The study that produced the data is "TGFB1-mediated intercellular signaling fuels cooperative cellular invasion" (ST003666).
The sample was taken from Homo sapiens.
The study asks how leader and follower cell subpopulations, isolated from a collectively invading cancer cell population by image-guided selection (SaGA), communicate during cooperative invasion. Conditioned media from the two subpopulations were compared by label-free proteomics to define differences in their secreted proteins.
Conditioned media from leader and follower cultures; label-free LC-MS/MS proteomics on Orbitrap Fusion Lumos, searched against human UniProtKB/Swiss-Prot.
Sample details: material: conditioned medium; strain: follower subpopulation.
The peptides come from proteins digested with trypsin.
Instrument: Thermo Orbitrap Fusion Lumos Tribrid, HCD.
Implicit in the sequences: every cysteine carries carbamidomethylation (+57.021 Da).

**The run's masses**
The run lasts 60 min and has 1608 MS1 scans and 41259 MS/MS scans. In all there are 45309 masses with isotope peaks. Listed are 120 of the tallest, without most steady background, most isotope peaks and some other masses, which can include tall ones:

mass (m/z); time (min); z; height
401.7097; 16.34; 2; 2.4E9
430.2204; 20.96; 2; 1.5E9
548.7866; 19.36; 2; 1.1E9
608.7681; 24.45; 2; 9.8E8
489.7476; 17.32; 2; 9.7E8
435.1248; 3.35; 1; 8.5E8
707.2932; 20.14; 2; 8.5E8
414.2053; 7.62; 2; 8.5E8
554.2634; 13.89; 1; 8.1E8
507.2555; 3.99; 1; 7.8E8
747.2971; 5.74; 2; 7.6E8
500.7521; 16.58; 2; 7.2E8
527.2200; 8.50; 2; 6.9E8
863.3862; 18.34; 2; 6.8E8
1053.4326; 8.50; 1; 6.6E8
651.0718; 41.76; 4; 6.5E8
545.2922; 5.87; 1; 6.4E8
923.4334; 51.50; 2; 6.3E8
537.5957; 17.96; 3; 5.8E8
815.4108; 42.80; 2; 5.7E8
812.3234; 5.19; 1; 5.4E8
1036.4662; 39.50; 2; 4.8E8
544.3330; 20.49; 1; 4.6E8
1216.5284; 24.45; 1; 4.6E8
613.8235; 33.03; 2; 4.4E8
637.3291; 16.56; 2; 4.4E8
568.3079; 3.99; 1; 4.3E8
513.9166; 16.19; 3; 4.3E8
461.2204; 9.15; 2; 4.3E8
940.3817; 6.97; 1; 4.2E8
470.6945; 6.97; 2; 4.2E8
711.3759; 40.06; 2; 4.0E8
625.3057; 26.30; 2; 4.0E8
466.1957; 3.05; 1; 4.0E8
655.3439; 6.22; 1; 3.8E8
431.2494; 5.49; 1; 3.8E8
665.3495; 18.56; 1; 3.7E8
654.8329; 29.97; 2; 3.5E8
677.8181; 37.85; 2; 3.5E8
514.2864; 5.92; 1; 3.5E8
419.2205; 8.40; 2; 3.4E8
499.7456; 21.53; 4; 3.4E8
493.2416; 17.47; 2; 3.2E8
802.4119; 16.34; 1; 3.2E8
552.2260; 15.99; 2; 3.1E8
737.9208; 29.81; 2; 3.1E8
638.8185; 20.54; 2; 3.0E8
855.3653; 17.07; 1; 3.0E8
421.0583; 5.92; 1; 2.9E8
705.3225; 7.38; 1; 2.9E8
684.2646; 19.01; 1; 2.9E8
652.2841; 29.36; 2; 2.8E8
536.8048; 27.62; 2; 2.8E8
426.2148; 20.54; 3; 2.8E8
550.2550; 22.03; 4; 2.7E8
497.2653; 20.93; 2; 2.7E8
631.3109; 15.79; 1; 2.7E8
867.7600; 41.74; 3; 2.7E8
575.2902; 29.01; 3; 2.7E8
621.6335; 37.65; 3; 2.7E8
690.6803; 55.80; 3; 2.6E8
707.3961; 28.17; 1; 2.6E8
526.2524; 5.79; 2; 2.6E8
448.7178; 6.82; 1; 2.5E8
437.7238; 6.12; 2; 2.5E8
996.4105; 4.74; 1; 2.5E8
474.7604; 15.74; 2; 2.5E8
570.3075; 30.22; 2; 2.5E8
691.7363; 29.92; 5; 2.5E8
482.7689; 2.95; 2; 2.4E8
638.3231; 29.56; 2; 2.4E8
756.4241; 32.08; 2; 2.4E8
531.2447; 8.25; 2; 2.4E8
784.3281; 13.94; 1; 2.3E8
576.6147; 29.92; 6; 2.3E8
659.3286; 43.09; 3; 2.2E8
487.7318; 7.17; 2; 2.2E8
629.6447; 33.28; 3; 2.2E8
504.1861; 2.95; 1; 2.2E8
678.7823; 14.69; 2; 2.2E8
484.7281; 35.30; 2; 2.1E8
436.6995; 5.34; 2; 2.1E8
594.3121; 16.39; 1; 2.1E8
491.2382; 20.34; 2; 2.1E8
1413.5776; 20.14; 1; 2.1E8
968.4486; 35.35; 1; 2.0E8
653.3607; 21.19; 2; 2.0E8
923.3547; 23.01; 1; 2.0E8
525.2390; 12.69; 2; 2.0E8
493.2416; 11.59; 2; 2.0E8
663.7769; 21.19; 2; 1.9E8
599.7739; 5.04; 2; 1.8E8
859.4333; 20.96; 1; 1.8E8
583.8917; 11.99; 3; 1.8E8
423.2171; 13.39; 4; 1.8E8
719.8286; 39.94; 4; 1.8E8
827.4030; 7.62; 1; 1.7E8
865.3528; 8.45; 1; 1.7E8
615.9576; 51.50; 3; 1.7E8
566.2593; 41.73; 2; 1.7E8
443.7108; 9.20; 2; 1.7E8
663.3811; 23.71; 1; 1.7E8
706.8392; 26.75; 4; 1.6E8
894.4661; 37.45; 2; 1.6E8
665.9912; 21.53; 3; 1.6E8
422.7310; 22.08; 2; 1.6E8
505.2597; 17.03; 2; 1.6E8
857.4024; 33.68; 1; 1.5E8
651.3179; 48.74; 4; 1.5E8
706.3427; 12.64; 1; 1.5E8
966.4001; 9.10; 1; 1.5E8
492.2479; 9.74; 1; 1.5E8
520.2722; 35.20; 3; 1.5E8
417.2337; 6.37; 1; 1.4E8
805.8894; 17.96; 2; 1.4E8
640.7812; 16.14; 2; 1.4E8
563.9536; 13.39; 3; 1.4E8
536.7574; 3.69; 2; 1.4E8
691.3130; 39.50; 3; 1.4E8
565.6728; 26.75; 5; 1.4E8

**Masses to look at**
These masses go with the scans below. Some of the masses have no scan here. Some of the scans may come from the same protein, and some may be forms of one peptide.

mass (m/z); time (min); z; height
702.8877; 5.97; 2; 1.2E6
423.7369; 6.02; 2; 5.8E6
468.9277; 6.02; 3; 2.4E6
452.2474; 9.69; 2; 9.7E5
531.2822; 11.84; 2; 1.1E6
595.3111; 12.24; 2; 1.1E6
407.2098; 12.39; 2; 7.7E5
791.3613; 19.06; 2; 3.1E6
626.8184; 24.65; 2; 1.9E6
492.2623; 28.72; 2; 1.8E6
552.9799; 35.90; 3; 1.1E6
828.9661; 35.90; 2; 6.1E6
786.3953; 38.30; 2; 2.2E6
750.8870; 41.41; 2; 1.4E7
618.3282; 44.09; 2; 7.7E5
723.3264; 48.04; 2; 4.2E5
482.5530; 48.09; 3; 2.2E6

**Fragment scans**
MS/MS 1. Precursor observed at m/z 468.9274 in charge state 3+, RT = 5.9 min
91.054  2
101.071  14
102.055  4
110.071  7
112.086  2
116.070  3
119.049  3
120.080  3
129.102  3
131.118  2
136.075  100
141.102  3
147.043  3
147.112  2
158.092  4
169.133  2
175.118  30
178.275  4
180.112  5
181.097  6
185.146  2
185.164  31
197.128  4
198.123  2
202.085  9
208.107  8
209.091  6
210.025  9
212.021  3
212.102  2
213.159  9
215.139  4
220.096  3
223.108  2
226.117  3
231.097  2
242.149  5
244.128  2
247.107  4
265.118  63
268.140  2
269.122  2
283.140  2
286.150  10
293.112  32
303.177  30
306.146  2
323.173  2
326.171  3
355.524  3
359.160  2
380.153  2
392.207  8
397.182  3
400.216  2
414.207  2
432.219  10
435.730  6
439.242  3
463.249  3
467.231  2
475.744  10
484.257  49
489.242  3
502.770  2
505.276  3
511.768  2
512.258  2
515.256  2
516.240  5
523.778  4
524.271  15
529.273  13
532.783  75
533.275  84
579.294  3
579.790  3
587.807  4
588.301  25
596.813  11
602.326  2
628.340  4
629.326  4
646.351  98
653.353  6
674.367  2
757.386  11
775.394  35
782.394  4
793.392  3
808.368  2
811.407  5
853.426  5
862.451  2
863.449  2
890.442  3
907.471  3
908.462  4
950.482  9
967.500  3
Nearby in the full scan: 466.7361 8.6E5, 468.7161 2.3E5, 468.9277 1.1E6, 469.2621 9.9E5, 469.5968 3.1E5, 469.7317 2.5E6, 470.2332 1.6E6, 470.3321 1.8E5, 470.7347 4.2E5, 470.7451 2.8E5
Sequence: VLQPPANRPQER (0.98)
Ions assigned:
  101.071 Imm-Q
  102.055 Imm-E
  112.086 Imm-R-17
  158.092 y1-17
  175.118 y1
  185.164 a2
  213.159 b2
  283.140 PAN internal
  286.150 y2-18
  323.173 QPP internal
  355.524 y9^3
  400.216 y6^2
  414.207 y3-18
  432.219 y3
  435.730 y7^2
  439.242 PANR internal
  463.249 precursor-17^3
  475.744 y8-17^2
  484.257 y8^2
  523.778 y9-18^2
  524.271 y9-17^2
  529.273 y4
  532.783 y9^2
  587.807 y10-18^2
  588.301 y10-17^2
  596.813 y10^2
  653.353 y11^2
  782.394 y6-17
  853.426 y7-17
  950.482 y8-17
  967.500 y8

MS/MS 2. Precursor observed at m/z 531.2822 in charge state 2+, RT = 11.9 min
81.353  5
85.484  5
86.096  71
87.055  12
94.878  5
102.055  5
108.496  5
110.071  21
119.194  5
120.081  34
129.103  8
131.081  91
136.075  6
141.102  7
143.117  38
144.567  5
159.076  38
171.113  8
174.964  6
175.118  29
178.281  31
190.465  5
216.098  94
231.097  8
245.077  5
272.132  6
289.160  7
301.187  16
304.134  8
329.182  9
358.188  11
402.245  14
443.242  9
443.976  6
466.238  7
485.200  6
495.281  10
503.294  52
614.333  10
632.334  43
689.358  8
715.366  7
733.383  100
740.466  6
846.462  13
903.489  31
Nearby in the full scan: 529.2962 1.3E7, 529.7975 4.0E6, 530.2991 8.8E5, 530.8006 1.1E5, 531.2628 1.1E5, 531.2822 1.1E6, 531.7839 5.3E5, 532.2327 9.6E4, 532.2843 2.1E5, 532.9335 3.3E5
Sequence: SAGLTETLNR (0.99)
Ions assigned:
  86.096 Imm-L/I
  87.055 Imm-N
  102.055 Imm-E
  131.081 a2
  143.117 GL-28 internal
  159.076 b2
  171.113 GL internal
  175.118 y1
  216.098 b3
  231.097 TE internal
  272.132 y2-17
  289.160 y2
  301.187 a4
  329.182 b4
  358.188 y6-18^2
  402.245 y3
  443.242 y8-18^2
  503.294 y4
  632.334 y5
  715.366 y6-18
  733.383 y6
  846.462 y7
  903.489 y8

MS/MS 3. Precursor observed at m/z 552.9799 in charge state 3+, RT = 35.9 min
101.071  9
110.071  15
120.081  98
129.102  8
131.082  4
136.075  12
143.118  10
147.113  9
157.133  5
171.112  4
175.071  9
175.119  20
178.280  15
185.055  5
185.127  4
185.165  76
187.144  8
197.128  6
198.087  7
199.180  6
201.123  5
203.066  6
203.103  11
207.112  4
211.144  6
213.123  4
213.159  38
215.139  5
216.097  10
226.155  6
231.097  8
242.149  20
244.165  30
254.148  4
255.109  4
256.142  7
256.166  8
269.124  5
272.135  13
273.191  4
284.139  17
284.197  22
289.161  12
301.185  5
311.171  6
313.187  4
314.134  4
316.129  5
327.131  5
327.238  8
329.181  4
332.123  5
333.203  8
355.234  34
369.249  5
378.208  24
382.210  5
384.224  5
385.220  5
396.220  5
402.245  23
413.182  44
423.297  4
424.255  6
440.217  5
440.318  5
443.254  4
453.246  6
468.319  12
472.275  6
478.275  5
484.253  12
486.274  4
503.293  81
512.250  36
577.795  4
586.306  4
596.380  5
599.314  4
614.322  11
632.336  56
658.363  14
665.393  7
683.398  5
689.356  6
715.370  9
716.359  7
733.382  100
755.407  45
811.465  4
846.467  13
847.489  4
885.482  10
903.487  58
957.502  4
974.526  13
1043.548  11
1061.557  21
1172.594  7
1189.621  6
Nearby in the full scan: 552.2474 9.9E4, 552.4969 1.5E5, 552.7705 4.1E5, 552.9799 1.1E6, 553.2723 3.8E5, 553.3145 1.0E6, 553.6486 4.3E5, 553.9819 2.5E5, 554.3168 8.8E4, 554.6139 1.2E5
Relative to scan 2, the neutral mass is about 595.37 Da heavier. Shared peaks include scan 2's y1, y2, y3, y4, y5, y6, y7 and y8. Shifted by that mass: that scan's b3 to 811.465 (b9 here).
Sequence: LVAAIQSAGLTETLNR (0.99)
Ions assigned:
  101.071 Imm-Q
  143.118 VA-28 internal
  157.133 AI-28 internal
  171.112 VA internal
  175.119 y1
  185.127 AI internal
  185.165 a2
  187.144 LT-28 internal
  197.128 LT-18 internal
  198.087 QS-18 internal
  203.103 TE-28 internal
  213.159 b2
  215.139 LT internal
  216.097 QS internal
  231.097 TE internal
  242.149 IQ internal
  256.166 AAI internal
  272.135 y2-17
  284.197 b3
  289.161 y2
  311.171 IQS-18 internal
  313.187 AIQ internal
  327.238 a4
  329.181 IQS internal
  355.234 b4
  384.224 AAIQ internal
  385.220 y3-17
  402.245 y3
  468.319 b5
  503.293 y4
  586.306 y11-18^2
  596.380 b6
  614.322 y5-18
  632.336 y5
  665.393 b7-18
  715.370 y6-18
  716.359 y6-17
  733.382 y6
  811.465 b9
  846.467 y7
  885.482 y8-18
  903.487 y8
  957.502 y9-17
  974.526 y9
  1043.548 y10-18
  1061.557 y10
  1172.594 y11-17
  1189.621 y11

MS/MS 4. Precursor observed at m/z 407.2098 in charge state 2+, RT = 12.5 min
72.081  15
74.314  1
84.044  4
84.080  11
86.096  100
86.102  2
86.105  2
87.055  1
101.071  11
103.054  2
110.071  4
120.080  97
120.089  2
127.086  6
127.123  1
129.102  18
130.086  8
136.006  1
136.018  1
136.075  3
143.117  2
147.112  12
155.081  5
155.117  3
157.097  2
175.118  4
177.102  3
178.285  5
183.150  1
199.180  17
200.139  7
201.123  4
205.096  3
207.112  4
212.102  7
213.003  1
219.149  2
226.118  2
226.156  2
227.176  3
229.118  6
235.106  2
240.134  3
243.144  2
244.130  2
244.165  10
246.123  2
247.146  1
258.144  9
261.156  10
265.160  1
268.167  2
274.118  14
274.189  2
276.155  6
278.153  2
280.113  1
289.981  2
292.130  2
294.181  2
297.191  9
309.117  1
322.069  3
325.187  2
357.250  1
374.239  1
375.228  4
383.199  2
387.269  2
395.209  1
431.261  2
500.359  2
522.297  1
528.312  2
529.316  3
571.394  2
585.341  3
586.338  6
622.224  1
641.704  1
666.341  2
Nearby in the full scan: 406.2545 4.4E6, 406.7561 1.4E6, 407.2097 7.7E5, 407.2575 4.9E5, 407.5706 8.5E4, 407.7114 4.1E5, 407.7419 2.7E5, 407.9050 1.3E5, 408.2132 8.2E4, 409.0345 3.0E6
Sequence: FGSFVEK (0.80)
Ions assigned:
  72.081 Imm-V
  84.044 Imm-E-18
  84.080 Imm-K-17
  120.080 Imm-F
  129.102 y1-18
  130.086 y1-17
  147.112 y1
  177.102 a2
  205.096 b2
  258.144 y2-18
  274.118 b3-18
  276.155 y2
  292.130 b3
  375.228 y3
  522.297 y4
  666.341 y6

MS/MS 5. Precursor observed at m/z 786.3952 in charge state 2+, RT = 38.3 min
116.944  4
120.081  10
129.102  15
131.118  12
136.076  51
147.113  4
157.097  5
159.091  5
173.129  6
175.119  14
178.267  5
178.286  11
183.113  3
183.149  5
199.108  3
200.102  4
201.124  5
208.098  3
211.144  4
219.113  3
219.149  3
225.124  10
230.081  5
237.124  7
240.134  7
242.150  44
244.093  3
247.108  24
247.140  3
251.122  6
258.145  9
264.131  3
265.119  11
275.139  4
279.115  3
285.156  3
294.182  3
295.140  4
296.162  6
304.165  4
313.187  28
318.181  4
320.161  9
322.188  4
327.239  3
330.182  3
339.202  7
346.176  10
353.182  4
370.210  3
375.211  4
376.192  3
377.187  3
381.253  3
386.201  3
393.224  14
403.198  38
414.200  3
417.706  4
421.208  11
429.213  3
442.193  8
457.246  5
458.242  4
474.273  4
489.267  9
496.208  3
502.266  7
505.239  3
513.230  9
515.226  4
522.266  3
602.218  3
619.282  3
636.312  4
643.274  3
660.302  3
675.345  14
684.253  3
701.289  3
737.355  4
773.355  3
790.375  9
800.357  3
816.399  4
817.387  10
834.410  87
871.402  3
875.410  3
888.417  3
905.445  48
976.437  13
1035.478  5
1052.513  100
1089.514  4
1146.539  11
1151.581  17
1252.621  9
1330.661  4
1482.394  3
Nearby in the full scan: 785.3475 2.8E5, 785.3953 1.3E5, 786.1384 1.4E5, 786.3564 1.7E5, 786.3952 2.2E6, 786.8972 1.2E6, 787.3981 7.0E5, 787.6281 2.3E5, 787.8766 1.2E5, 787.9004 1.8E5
Sequence: GVYTVFAPTNEAFR (0.99)
Ions assigned:
  120.081 Imm-F
  129.102 a2
  136.076 Imm-Y
  157.097 b2
  173.129 TV-28 internal
  175.119 y1
  183.113 TV-18 internal
  199.108 PT internal
  201.124 TV internal
  219.113 FA internal
  237.124 YT-28 internal
  244.093 NE internal
  247.108 YT-18 internal
  265.119 YT internal
  318.181 VFA internal
  320.161 b3
  322.188 y2
  375.211 y3-18
  376.192 y3-17
  393.224 y3
  403.198 b4-18
  417.706 y7^2
  421.208 b4
  442.193 PTNE internal
  502.266 b5-18
  505.239 y4-17
  513.230 PTNEA internal
  522.266 y4
  619.282 y5-17
  636.312 y5
  660.302 PTNEAF internal
  737.355 y6
  816.399 y7-18
  817.387 y7-17
  834.410 y7
  888.417 y8-17
  905.445 y8
  1035.478 y9-17
  1052.513 y9
  1151.581 y10
  1252.621 y11

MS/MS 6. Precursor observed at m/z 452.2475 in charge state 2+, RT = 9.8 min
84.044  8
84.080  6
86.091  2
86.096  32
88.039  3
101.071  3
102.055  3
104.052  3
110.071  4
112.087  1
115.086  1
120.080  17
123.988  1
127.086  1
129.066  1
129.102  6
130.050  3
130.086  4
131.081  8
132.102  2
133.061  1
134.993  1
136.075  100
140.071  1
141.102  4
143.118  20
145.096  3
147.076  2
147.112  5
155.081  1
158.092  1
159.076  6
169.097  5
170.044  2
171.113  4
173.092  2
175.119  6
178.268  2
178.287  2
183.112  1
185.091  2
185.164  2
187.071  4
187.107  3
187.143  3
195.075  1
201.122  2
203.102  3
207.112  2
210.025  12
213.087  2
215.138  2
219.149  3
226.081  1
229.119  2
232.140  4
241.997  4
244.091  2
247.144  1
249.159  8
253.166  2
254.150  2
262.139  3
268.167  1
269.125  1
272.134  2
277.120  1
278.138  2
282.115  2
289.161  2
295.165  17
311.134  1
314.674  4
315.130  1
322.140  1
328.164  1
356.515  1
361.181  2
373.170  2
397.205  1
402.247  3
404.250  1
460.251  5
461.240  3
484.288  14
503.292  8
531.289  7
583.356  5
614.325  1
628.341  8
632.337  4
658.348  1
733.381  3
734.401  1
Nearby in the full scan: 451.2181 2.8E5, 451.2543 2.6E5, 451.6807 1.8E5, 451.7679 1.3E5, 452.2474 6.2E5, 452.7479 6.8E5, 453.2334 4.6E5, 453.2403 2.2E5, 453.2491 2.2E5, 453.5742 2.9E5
Compared with scan 2, the neutral mass is about 158.07 Da lighter. The peaks in common include scan 2's y1, y2, y3, y4, y5 and y6. Shifted by that mass: that scan's b4 to 171.113 (b2 here).
Sequence: GLTETLNR (0.90)
Ions assigned:
  84.044 Imm-E-18
  86.096 Imm-L/I
  102.055 Imm-E
  112.087 Imm-R-17
  143.118 a2
  158.092 y1-17
  171.113 b2
  175.119 y1
  254.150 b3-18
  272.134 y2-17
  289.161 y2
  402.247 y3
  503.292 y4
  614.325 y5-18
  632.337 y5
  733.381 y6

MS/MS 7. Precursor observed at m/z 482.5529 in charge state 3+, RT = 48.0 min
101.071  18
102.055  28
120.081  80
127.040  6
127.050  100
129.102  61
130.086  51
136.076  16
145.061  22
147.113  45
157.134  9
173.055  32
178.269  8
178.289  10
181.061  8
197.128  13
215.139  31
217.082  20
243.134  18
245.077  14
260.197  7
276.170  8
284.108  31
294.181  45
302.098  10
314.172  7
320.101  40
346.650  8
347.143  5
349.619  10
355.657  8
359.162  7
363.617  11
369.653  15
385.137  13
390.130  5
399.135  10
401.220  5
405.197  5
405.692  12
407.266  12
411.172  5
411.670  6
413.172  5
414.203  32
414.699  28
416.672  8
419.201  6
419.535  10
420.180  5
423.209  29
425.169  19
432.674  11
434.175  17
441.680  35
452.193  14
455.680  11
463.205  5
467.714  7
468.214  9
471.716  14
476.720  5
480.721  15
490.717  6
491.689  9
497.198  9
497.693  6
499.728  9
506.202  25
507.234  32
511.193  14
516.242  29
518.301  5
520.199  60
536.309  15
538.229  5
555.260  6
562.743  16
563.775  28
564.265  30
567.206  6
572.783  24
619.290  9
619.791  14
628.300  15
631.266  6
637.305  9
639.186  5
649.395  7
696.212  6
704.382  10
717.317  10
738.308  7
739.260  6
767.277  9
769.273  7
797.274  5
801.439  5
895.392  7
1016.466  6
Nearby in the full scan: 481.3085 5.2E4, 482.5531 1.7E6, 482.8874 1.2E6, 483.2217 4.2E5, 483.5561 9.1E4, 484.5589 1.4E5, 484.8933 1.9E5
Sequence: GDELADSALEIFK and a calcium ion in place of two protons (+37.947 Da), position not fixed by the fragments (0.90)
Ions assigned:
  102.055 Imm-E
  120.081 Imm-F
  129.102 y1-18
  130.086 y1-17
  145.061 a2
  147.113 y1
  173.055 b2
  276.170 y2-18
  294.181 y2
  302.098 b3
  314.172 ELA internal
  407.266 y3
  468.214 b5-18
  471.716 y8-18^2
  480.721 y8^2
  507.234 y9-18^2
  516.242 y9^2
  518.301 y4-18
  536.309 y4
  563.775 y10-18^2
  564.265 y10-17^2
  572.783 y10^2
  628.300 y11-18^2
  637.305 y11^2
  639.186 b6
  649.395 y5

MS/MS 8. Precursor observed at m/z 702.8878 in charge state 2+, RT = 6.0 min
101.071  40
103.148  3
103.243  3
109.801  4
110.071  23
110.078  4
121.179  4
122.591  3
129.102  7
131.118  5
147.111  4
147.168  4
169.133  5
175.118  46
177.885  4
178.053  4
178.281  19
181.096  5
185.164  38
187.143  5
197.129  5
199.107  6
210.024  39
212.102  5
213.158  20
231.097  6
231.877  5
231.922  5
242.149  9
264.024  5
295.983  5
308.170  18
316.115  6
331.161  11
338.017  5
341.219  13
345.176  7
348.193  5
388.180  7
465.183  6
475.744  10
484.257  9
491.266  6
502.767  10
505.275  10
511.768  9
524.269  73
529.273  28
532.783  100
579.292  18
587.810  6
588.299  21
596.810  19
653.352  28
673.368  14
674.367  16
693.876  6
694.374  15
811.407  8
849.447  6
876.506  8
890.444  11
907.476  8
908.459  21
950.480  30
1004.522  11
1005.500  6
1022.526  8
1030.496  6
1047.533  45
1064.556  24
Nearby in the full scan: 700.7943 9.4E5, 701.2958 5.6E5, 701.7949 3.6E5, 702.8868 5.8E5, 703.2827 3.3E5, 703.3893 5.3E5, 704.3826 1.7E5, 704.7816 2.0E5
Same neutral mass as scan 1, at another charge and at about the same time. Recurring here: that scan's b2, y1, y4, y8^2, y9^2, y10^2 and y11^2.
Sequence: VLQPPANRPQER (0.99)
Ions assigned:
  101.071 Imm-Q
  175.118 y1
  185.164 a2
  213.158 b2
  242.149 LQ internal
  341.219 b3
  475.744 y8-17^2
  484.257 y8^2
  524.269 y9-17^2
  529.273 y4
  532.783 y9^2
  587.810 y10-18^2
  588.299 y10-17^2
  596.810 y10^2
  653.352 y11^2
  693.876 precursor-18^2
  694.374 precursor-17^2
  876.506 b8
  950.480 y8-17
  1047.533 y9-17
  1064.556 y9

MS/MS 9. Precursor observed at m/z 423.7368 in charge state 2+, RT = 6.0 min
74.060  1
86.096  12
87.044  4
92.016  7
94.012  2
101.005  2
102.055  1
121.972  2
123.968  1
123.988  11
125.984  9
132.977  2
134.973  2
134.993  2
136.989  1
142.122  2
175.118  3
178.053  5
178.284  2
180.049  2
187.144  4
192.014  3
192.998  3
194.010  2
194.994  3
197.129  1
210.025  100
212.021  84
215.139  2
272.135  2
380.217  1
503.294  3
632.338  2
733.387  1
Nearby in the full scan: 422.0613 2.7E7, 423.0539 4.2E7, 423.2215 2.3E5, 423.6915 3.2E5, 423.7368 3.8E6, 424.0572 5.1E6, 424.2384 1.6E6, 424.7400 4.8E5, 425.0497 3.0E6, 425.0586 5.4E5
Relative to scan 6, this peptide measures about 57.02 Da lighter. The peaks in common include that scan's y1, y4, y5 and y6.
Sequence: LTETLNR (0.70)
Ions assigned:
  74.060 Imm-T
  86.096 Imm-L/I
  102.055 Imm-E
  175.118 y1
  187.144 a2
  197.129 b2-18
  215.139 b2
  272.135 y2-17
  503.294 y4
  632.338 y5
  733.387 y6

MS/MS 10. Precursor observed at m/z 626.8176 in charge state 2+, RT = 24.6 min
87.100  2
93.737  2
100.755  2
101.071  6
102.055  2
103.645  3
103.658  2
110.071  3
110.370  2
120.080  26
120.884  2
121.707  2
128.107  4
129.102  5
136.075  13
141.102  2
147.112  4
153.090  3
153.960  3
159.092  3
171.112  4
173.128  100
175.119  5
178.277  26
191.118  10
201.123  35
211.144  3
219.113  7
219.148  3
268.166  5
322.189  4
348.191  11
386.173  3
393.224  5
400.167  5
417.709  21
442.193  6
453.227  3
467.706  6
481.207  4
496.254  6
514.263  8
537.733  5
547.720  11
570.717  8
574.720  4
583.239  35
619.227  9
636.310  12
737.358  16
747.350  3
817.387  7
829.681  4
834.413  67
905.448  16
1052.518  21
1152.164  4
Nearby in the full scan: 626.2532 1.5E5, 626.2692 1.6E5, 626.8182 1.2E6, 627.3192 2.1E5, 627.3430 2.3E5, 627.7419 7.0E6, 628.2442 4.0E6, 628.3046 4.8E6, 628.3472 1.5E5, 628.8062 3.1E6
Against scan 5, the neutral mass is about 319.16 Da lighter. The peaks in common include that scan's y2, y3, y5, y6, y7, y7^2, y8 and y9.
Sequence: TVFAPTNEAFR (0.99)
Ions assigned:
  102.055 Imm-E
  120.080 Imm-F
  173.128 a2
  175.119 y1
  191.118 FA-28 internal
  201.123 b2
  219.113 FA internal
  322.189 y2
  348.191 b3
  393.224 y3
  417.709 y7^2
  442.193 PTNE internal
  453.227 y8^2
  636.310 y5
  737.358 y6
  817.387 y7-17
  834.413 y7
  905.448 y8
  1052.518 y9

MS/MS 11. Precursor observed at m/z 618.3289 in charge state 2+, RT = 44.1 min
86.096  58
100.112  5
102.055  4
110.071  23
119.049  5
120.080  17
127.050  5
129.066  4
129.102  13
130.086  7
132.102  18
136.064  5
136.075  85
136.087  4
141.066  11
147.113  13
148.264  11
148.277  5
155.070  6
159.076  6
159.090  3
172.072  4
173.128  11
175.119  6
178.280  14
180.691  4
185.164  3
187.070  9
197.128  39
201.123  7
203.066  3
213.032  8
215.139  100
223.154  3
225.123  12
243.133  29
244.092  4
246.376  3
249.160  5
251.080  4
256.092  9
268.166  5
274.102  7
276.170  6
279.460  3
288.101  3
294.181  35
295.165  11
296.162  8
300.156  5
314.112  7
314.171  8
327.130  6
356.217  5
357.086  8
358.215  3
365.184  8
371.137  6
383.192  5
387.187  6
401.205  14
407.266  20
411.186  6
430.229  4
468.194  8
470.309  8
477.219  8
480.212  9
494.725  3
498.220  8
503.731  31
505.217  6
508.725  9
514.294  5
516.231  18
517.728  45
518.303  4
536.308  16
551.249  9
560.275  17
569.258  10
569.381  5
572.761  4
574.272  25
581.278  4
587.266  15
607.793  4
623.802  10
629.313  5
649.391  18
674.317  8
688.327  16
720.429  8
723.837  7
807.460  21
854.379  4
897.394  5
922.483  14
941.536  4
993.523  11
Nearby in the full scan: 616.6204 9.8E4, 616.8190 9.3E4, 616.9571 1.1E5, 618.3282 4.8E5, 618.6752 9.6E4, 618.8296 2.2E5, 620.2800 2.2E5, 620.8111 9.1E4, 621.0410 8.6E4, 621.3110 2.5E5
Compared with scan 7, this peptide measures about 209.99 Da lighter. The peaks in common include scan 7's y1, y2, y3, y4 and y5.
Sequence: ELADSALEIFK (0.99)
Ions assigned:
  86.096 Imm-L/I
  102.055 a1
  120.080 Imm-F
  129.102 y1-18
  130.086 y1-17
  147.113 y1
  215.139 a2
  225.123 b2-18
  243.133 b2
  256.092 ADS-18 internal
  274.102 ADS internal
  276.170 y2-18
  294.181 y2
  296.162 b3-18
  300.156 LAD internal
  314.171 b3
  356.217 LEI internal
  387.187 LADS internal
  401.205 SALE internal
  407.266 y3
  411.186 b4-18
  498.220 b5-18
  516.231 b5
  536.308 y4
  569.258 b6-18
  587.266 b6
  649.391 y5
  720.429 y6
  807.460 y7
  922.483 y8
  993.523 y9

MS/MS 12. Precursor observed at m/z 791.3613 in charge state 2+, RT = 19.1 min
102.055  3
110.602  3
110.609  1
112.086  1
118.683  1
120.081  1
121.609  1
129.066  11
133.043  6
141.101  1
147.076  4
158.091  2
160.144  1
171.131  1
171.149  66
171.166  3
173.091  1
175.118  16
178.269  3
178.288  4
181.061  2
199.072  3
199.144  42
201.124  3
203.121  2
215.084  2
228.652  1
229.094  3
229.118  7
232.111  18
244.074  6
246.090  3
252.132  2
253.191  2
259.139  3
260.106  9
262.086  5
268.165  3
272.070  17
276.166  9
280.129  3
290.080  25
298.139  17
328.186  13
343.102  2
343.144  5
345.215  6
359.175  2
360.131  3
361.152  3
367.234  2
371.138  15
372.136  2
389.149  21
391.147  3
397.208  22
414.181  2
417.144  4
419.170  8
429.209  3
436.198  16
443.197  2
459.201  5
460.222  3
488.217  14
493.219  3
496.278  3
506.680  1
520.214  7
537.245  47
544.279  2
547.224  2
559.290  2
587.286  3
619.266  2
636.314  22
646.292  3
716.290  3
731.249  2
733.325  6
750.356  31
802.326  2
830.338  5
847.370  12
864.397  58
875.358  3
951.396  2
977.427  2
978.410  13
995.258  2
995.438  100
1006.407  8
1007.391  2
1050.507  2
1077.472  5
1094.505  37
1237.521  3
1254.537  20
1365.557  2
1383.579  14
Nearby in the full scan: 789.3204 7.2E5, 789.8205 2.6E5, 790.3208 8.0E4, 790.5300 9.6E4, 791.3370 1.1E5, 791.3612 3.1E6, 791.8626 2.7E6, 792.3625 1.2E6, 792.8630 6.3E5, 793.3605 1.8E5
Sequence: VVECVMNNVTCTR (0.99)
Ions assigned:
  102.055 Imm-E
  112.086 Imm-R-17
  133.043 Imm-C(cam)
  158.091 y1-17
  171.149 a2
  175.118 y1
  199.144 b2
  201.124 VT internal
  229.094 NN internal
  229.118 VE internal
  232.111 CV-28 internal
  244.074 TC-18 internal
  246.090 MN internal
  259.139 y2-17
  260.106 CV internal
  262.086 TC internal
  272.070 EC-18 internal
  276.166 y2
  290.080 EC internal
  328.186 b3
  343.144 VTC-18 internal
  360.131 MNN internal
  361.152 VTC internal
  371.138 VEC-18 internal
  389.149 VEC internal
  391.147 CVM internal
  419.170 y3-17
  429.209 NNVT internal
  436.198 y3
  459.201 VMNN internal
  460.222 a4
  488.217 b4
  520.214 y4-17
  537.245 y4
  559.290 a5
  587.286 b5
  636.314 y5
  733.325 y6-17
  750.356 y6
  847.370 y7-17
  864.397 y7
  977.427 y8-18
  978.410 y8-17
  995.438 y8
  1077.472 y9-17
  1094.505 y9
  1237.521 y10-17
  1254.537 y10
  1365.557 y11-18
  1383.579 y11

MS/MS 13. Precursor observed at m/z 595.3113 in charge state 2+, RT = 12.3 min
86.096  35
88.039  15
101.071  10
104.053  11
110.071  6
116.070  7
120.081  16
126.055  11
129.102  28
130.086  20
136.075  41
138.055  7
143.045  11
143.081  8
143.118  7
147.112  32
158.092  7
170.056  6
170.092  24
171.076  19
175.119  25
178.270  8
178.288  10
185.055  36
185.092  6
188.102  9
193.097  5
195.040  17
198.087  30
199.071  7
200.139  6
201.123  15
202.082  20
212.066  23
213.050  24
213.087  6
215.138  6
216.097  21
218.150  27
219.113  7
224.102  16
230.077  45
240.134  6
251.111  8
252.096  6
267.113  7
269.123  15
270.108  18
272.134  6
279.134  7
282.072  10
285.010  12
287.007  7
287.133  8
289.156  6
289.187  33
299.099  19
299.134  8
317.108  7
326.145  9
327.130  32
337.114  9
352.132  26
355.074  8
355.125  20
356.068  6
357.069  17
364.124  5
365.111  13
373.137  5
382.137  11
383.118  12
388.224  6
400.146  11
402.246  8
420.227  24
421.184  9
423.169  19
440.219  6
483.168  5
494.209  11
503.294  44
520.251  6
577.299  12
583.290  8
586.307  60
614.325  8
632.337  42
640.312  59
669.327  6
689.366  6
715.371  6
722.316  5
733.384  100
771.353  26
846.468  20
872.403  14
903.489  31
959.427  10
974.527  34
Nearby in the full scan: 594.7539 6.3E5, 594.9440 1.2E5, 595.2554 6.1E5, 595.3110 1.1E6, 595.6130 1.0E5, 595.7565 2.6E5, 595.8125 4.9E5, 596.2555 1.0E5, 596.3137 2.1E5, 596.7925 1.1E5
Compared with scan 2, this peptide measures about 128.06 Da heavier. Recurring here: scan 2's y1, y3, y4, y5, y6, y7 and y8. Moved by the same mass: that scan's b2 to 287.133 (b3 here).
Sequence: QSAGLTETLNR (0.99)
Ions assigned:
  86.096 Imm-L/I
  101.071 a1
  158.092 y1-17
  175.119 y1
  188.102 a2
  198.087 b2-18
  199.071 b2-17
  216.097 b2
  269.123 b3-18
  270.108 b3-17
  272.134 y2-17
  287.133 b3
  326.145 b4-18
  327.130 b4-17
  402.246 y3
  440.219 b5-17
  503.294 y4
  586.307 precursor-18^2
  614.325 y5-18
  632.337 y5
  669.327 b7-18
  715.371 y6-18
  733.384 y6
  771.353 b8-17
  846.468 y7
  903.489 y8
  974.527 y9

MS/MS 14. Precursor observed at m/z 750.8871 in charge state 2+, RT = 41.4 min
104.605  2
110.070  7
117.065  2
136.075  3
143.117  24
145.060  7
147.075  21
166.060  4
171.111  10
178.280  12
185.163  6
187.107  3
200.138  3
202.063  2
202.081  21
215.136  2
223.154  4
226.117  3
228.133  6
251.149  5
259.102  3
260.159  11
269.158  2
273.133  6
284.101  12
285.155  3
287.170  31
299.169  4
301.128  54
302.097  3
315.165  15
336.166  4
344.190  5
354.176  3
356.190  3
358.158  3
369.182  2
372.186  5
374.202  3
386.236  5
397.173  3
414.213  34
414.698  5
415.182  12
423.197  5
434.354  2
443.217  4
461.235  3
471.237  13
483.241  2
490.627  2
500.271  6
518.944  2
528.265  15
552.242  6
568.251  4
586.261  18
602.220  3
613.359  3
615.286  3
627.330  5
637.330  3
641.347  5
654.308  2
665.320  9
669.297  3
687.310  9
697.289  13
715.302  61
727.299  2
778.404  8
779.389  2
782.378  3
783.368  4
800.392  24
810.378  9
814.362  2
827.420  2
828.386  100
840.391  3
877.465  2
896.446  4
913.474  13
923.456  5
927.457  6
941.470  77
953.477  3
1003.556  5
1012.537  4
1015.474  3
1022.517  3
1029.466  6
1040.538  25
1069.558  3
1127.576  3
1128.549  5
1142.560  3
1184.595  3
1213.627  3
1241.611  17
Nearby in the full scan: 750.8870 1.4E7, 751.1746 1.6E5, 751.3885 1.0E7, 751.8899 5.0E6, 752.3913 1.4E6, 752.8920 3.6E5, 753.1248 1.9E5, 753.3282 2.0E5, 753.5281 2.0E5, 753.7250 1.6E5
Sequence: YHIGDEILVSGGIGA (0.99)
Ions assigned:
  110.070 Imm-H
  117.065 SG-28 internal
  136.075 Imm-Y
  143.117 IG-28 internal
  145.060 SG internal
  147.075 y2
  171.111 IG internal
  187.107 VS internal
  202.081 SGG internal
  223.154 HI-28 internal
  228.133 GGI internal
  251.149 HI internal
  260.159 y3
  273.133 a2
  285.155 GGIG internal
  299.169 y4-18
  301.128 b2
  302.097 GDE internal
  315.165 SGGI internal
  358.158 DEI internal
  374.202 y5
  414.213 b3
  414.698 b7^2
  415.182 IGDE internal
  423.197 HIGD internal
  443.217 y6-18
  461.235 y6
  471.237 b4
  568.251 b5-18
  586.261 b5
  687.310 a6
  697.289 b6-18
  715.302 b6
  800.392 a7
  810.378 b7-18
  828.386 b7
  913.474 a8
  923.456 b8-18
  941.470 b8
  1012.537 y11-18
  1022.517 b9-18
  1040.538 b9
  1069.558 y12-18
  1127.576 b10
  1184.595 b11
  1241.611 b12

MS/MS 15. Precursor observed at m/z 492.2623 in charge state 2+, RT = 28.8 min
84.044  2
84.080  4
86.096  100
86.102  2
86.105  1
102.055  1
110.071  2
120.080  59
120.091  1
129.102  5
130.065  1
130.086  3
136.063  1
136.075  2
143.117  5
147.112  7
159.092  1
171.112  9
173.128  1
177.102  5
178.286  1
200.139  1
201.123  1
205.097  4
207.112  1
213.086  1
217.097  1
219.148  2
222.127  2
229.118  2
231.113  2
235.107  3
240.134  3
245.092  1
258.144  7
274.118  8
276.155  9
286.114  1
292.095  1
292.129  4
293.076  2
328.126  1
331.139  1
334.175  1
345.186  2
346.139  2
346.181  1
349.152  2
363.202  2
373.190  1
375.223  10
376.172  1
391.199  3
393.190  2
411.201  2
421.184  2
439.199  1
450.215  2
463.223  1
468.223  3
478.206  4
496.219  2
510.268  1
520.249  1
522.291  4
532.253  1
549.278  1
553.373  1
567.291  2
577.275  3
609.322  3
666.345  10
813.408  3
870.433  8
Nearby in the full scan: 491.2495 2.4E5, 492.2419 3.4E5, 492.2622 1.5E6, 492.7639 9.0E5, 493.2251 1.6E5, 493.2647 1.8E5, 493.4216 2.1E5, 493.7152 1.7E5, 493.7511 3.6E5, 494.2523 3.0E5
Sequence: IGFGSFVEK (0.99)
Ions assigned:
  84.044 Imm-E-18
  84.080 Imm-K-17
  86.096 Imm-L/I
  102.055 Imm-E
  120.080 Imm-F
  129.102 y1-18
  130.086 y1-17
  143.117 a2
  147.112 y1
  171.112 b2
  177.102 GF-28 internal
  201.123 VE-28 internal
  205.097 GF internal
  207.112 SF-28 internal
  217.097 SF-18 internal
  229.118 VE internal
  235.107 SF internal
  258.144 y2-18
  274.118 FGS-18 internal
  276.155 y2
  292.129 FGS internal
  334.175 SFV internal
  349.152 GFGS internal
  375.223 y3
  391.199 GSFV internal
  439.199 FGSF internal
  522.291 y4
  609.322 y5
  666.345 y6
  813.408 y7
  870.433 y8

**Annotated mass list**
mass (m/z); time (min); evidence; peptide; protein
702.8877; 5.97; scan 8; VLQPPANRPQER; TGFBI
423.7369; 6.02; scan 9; LTETLNR (uncertain); TGFBI, if the peptide is right
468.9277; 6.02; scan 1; VLQPPANRPQER; TGFBI
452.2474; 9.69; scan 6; GLTETLNR; TGFBI
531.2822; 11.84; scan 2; SAGLTETLNR; TGFBI
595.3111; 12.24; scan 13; QSAGLTETLNR; TGFBI
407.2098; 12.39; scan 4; FGSFVEK (uncertain); ITGB1 (or a close relative), if the peptide is right
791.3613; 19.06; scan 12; VVECVMNNVTCTR; FABP5
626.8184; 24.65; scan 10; TVFAPTNEAFR; TGFBI
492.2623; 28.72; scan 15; IGFGSFVEK; ITGB1 (or a close relative)
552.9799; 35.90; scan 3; LVAAIQSAGLTETLNR; TGFBI
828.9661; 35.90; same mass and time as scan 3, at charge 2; LVAAIQSAGLTETLNR; TGFBI
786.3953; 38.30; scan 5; GVYTVFAPTNEAFR; TGFBI
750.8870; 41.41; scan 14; YHIGDEILVSGGIGA; TGFBI
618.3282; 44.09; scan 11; ELADSALEIFK; TGFBI
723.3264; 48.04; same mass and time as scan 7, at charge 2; GDELADSALEIFK with a calcium ion in place of two protons (+37.947 Da); the site is not settled; TGFBI
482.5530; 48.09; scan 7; GDELADSALEIFK plus a calcium ion in place of two protons (+37.947 Da), site not determined; TGFBI

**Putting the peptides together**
- Scans 1, 2, 3, 5, 6, 7, 8, 10, 11, 13 and 14: 10 peptides of Transforming growth factor-beta-induced protein ig-h3 (TGFBI, Q15582). These scans cover residues 518-533, 535-548, 571-585 and 631-655 of its 683 residues. Scan 9 may belong here too.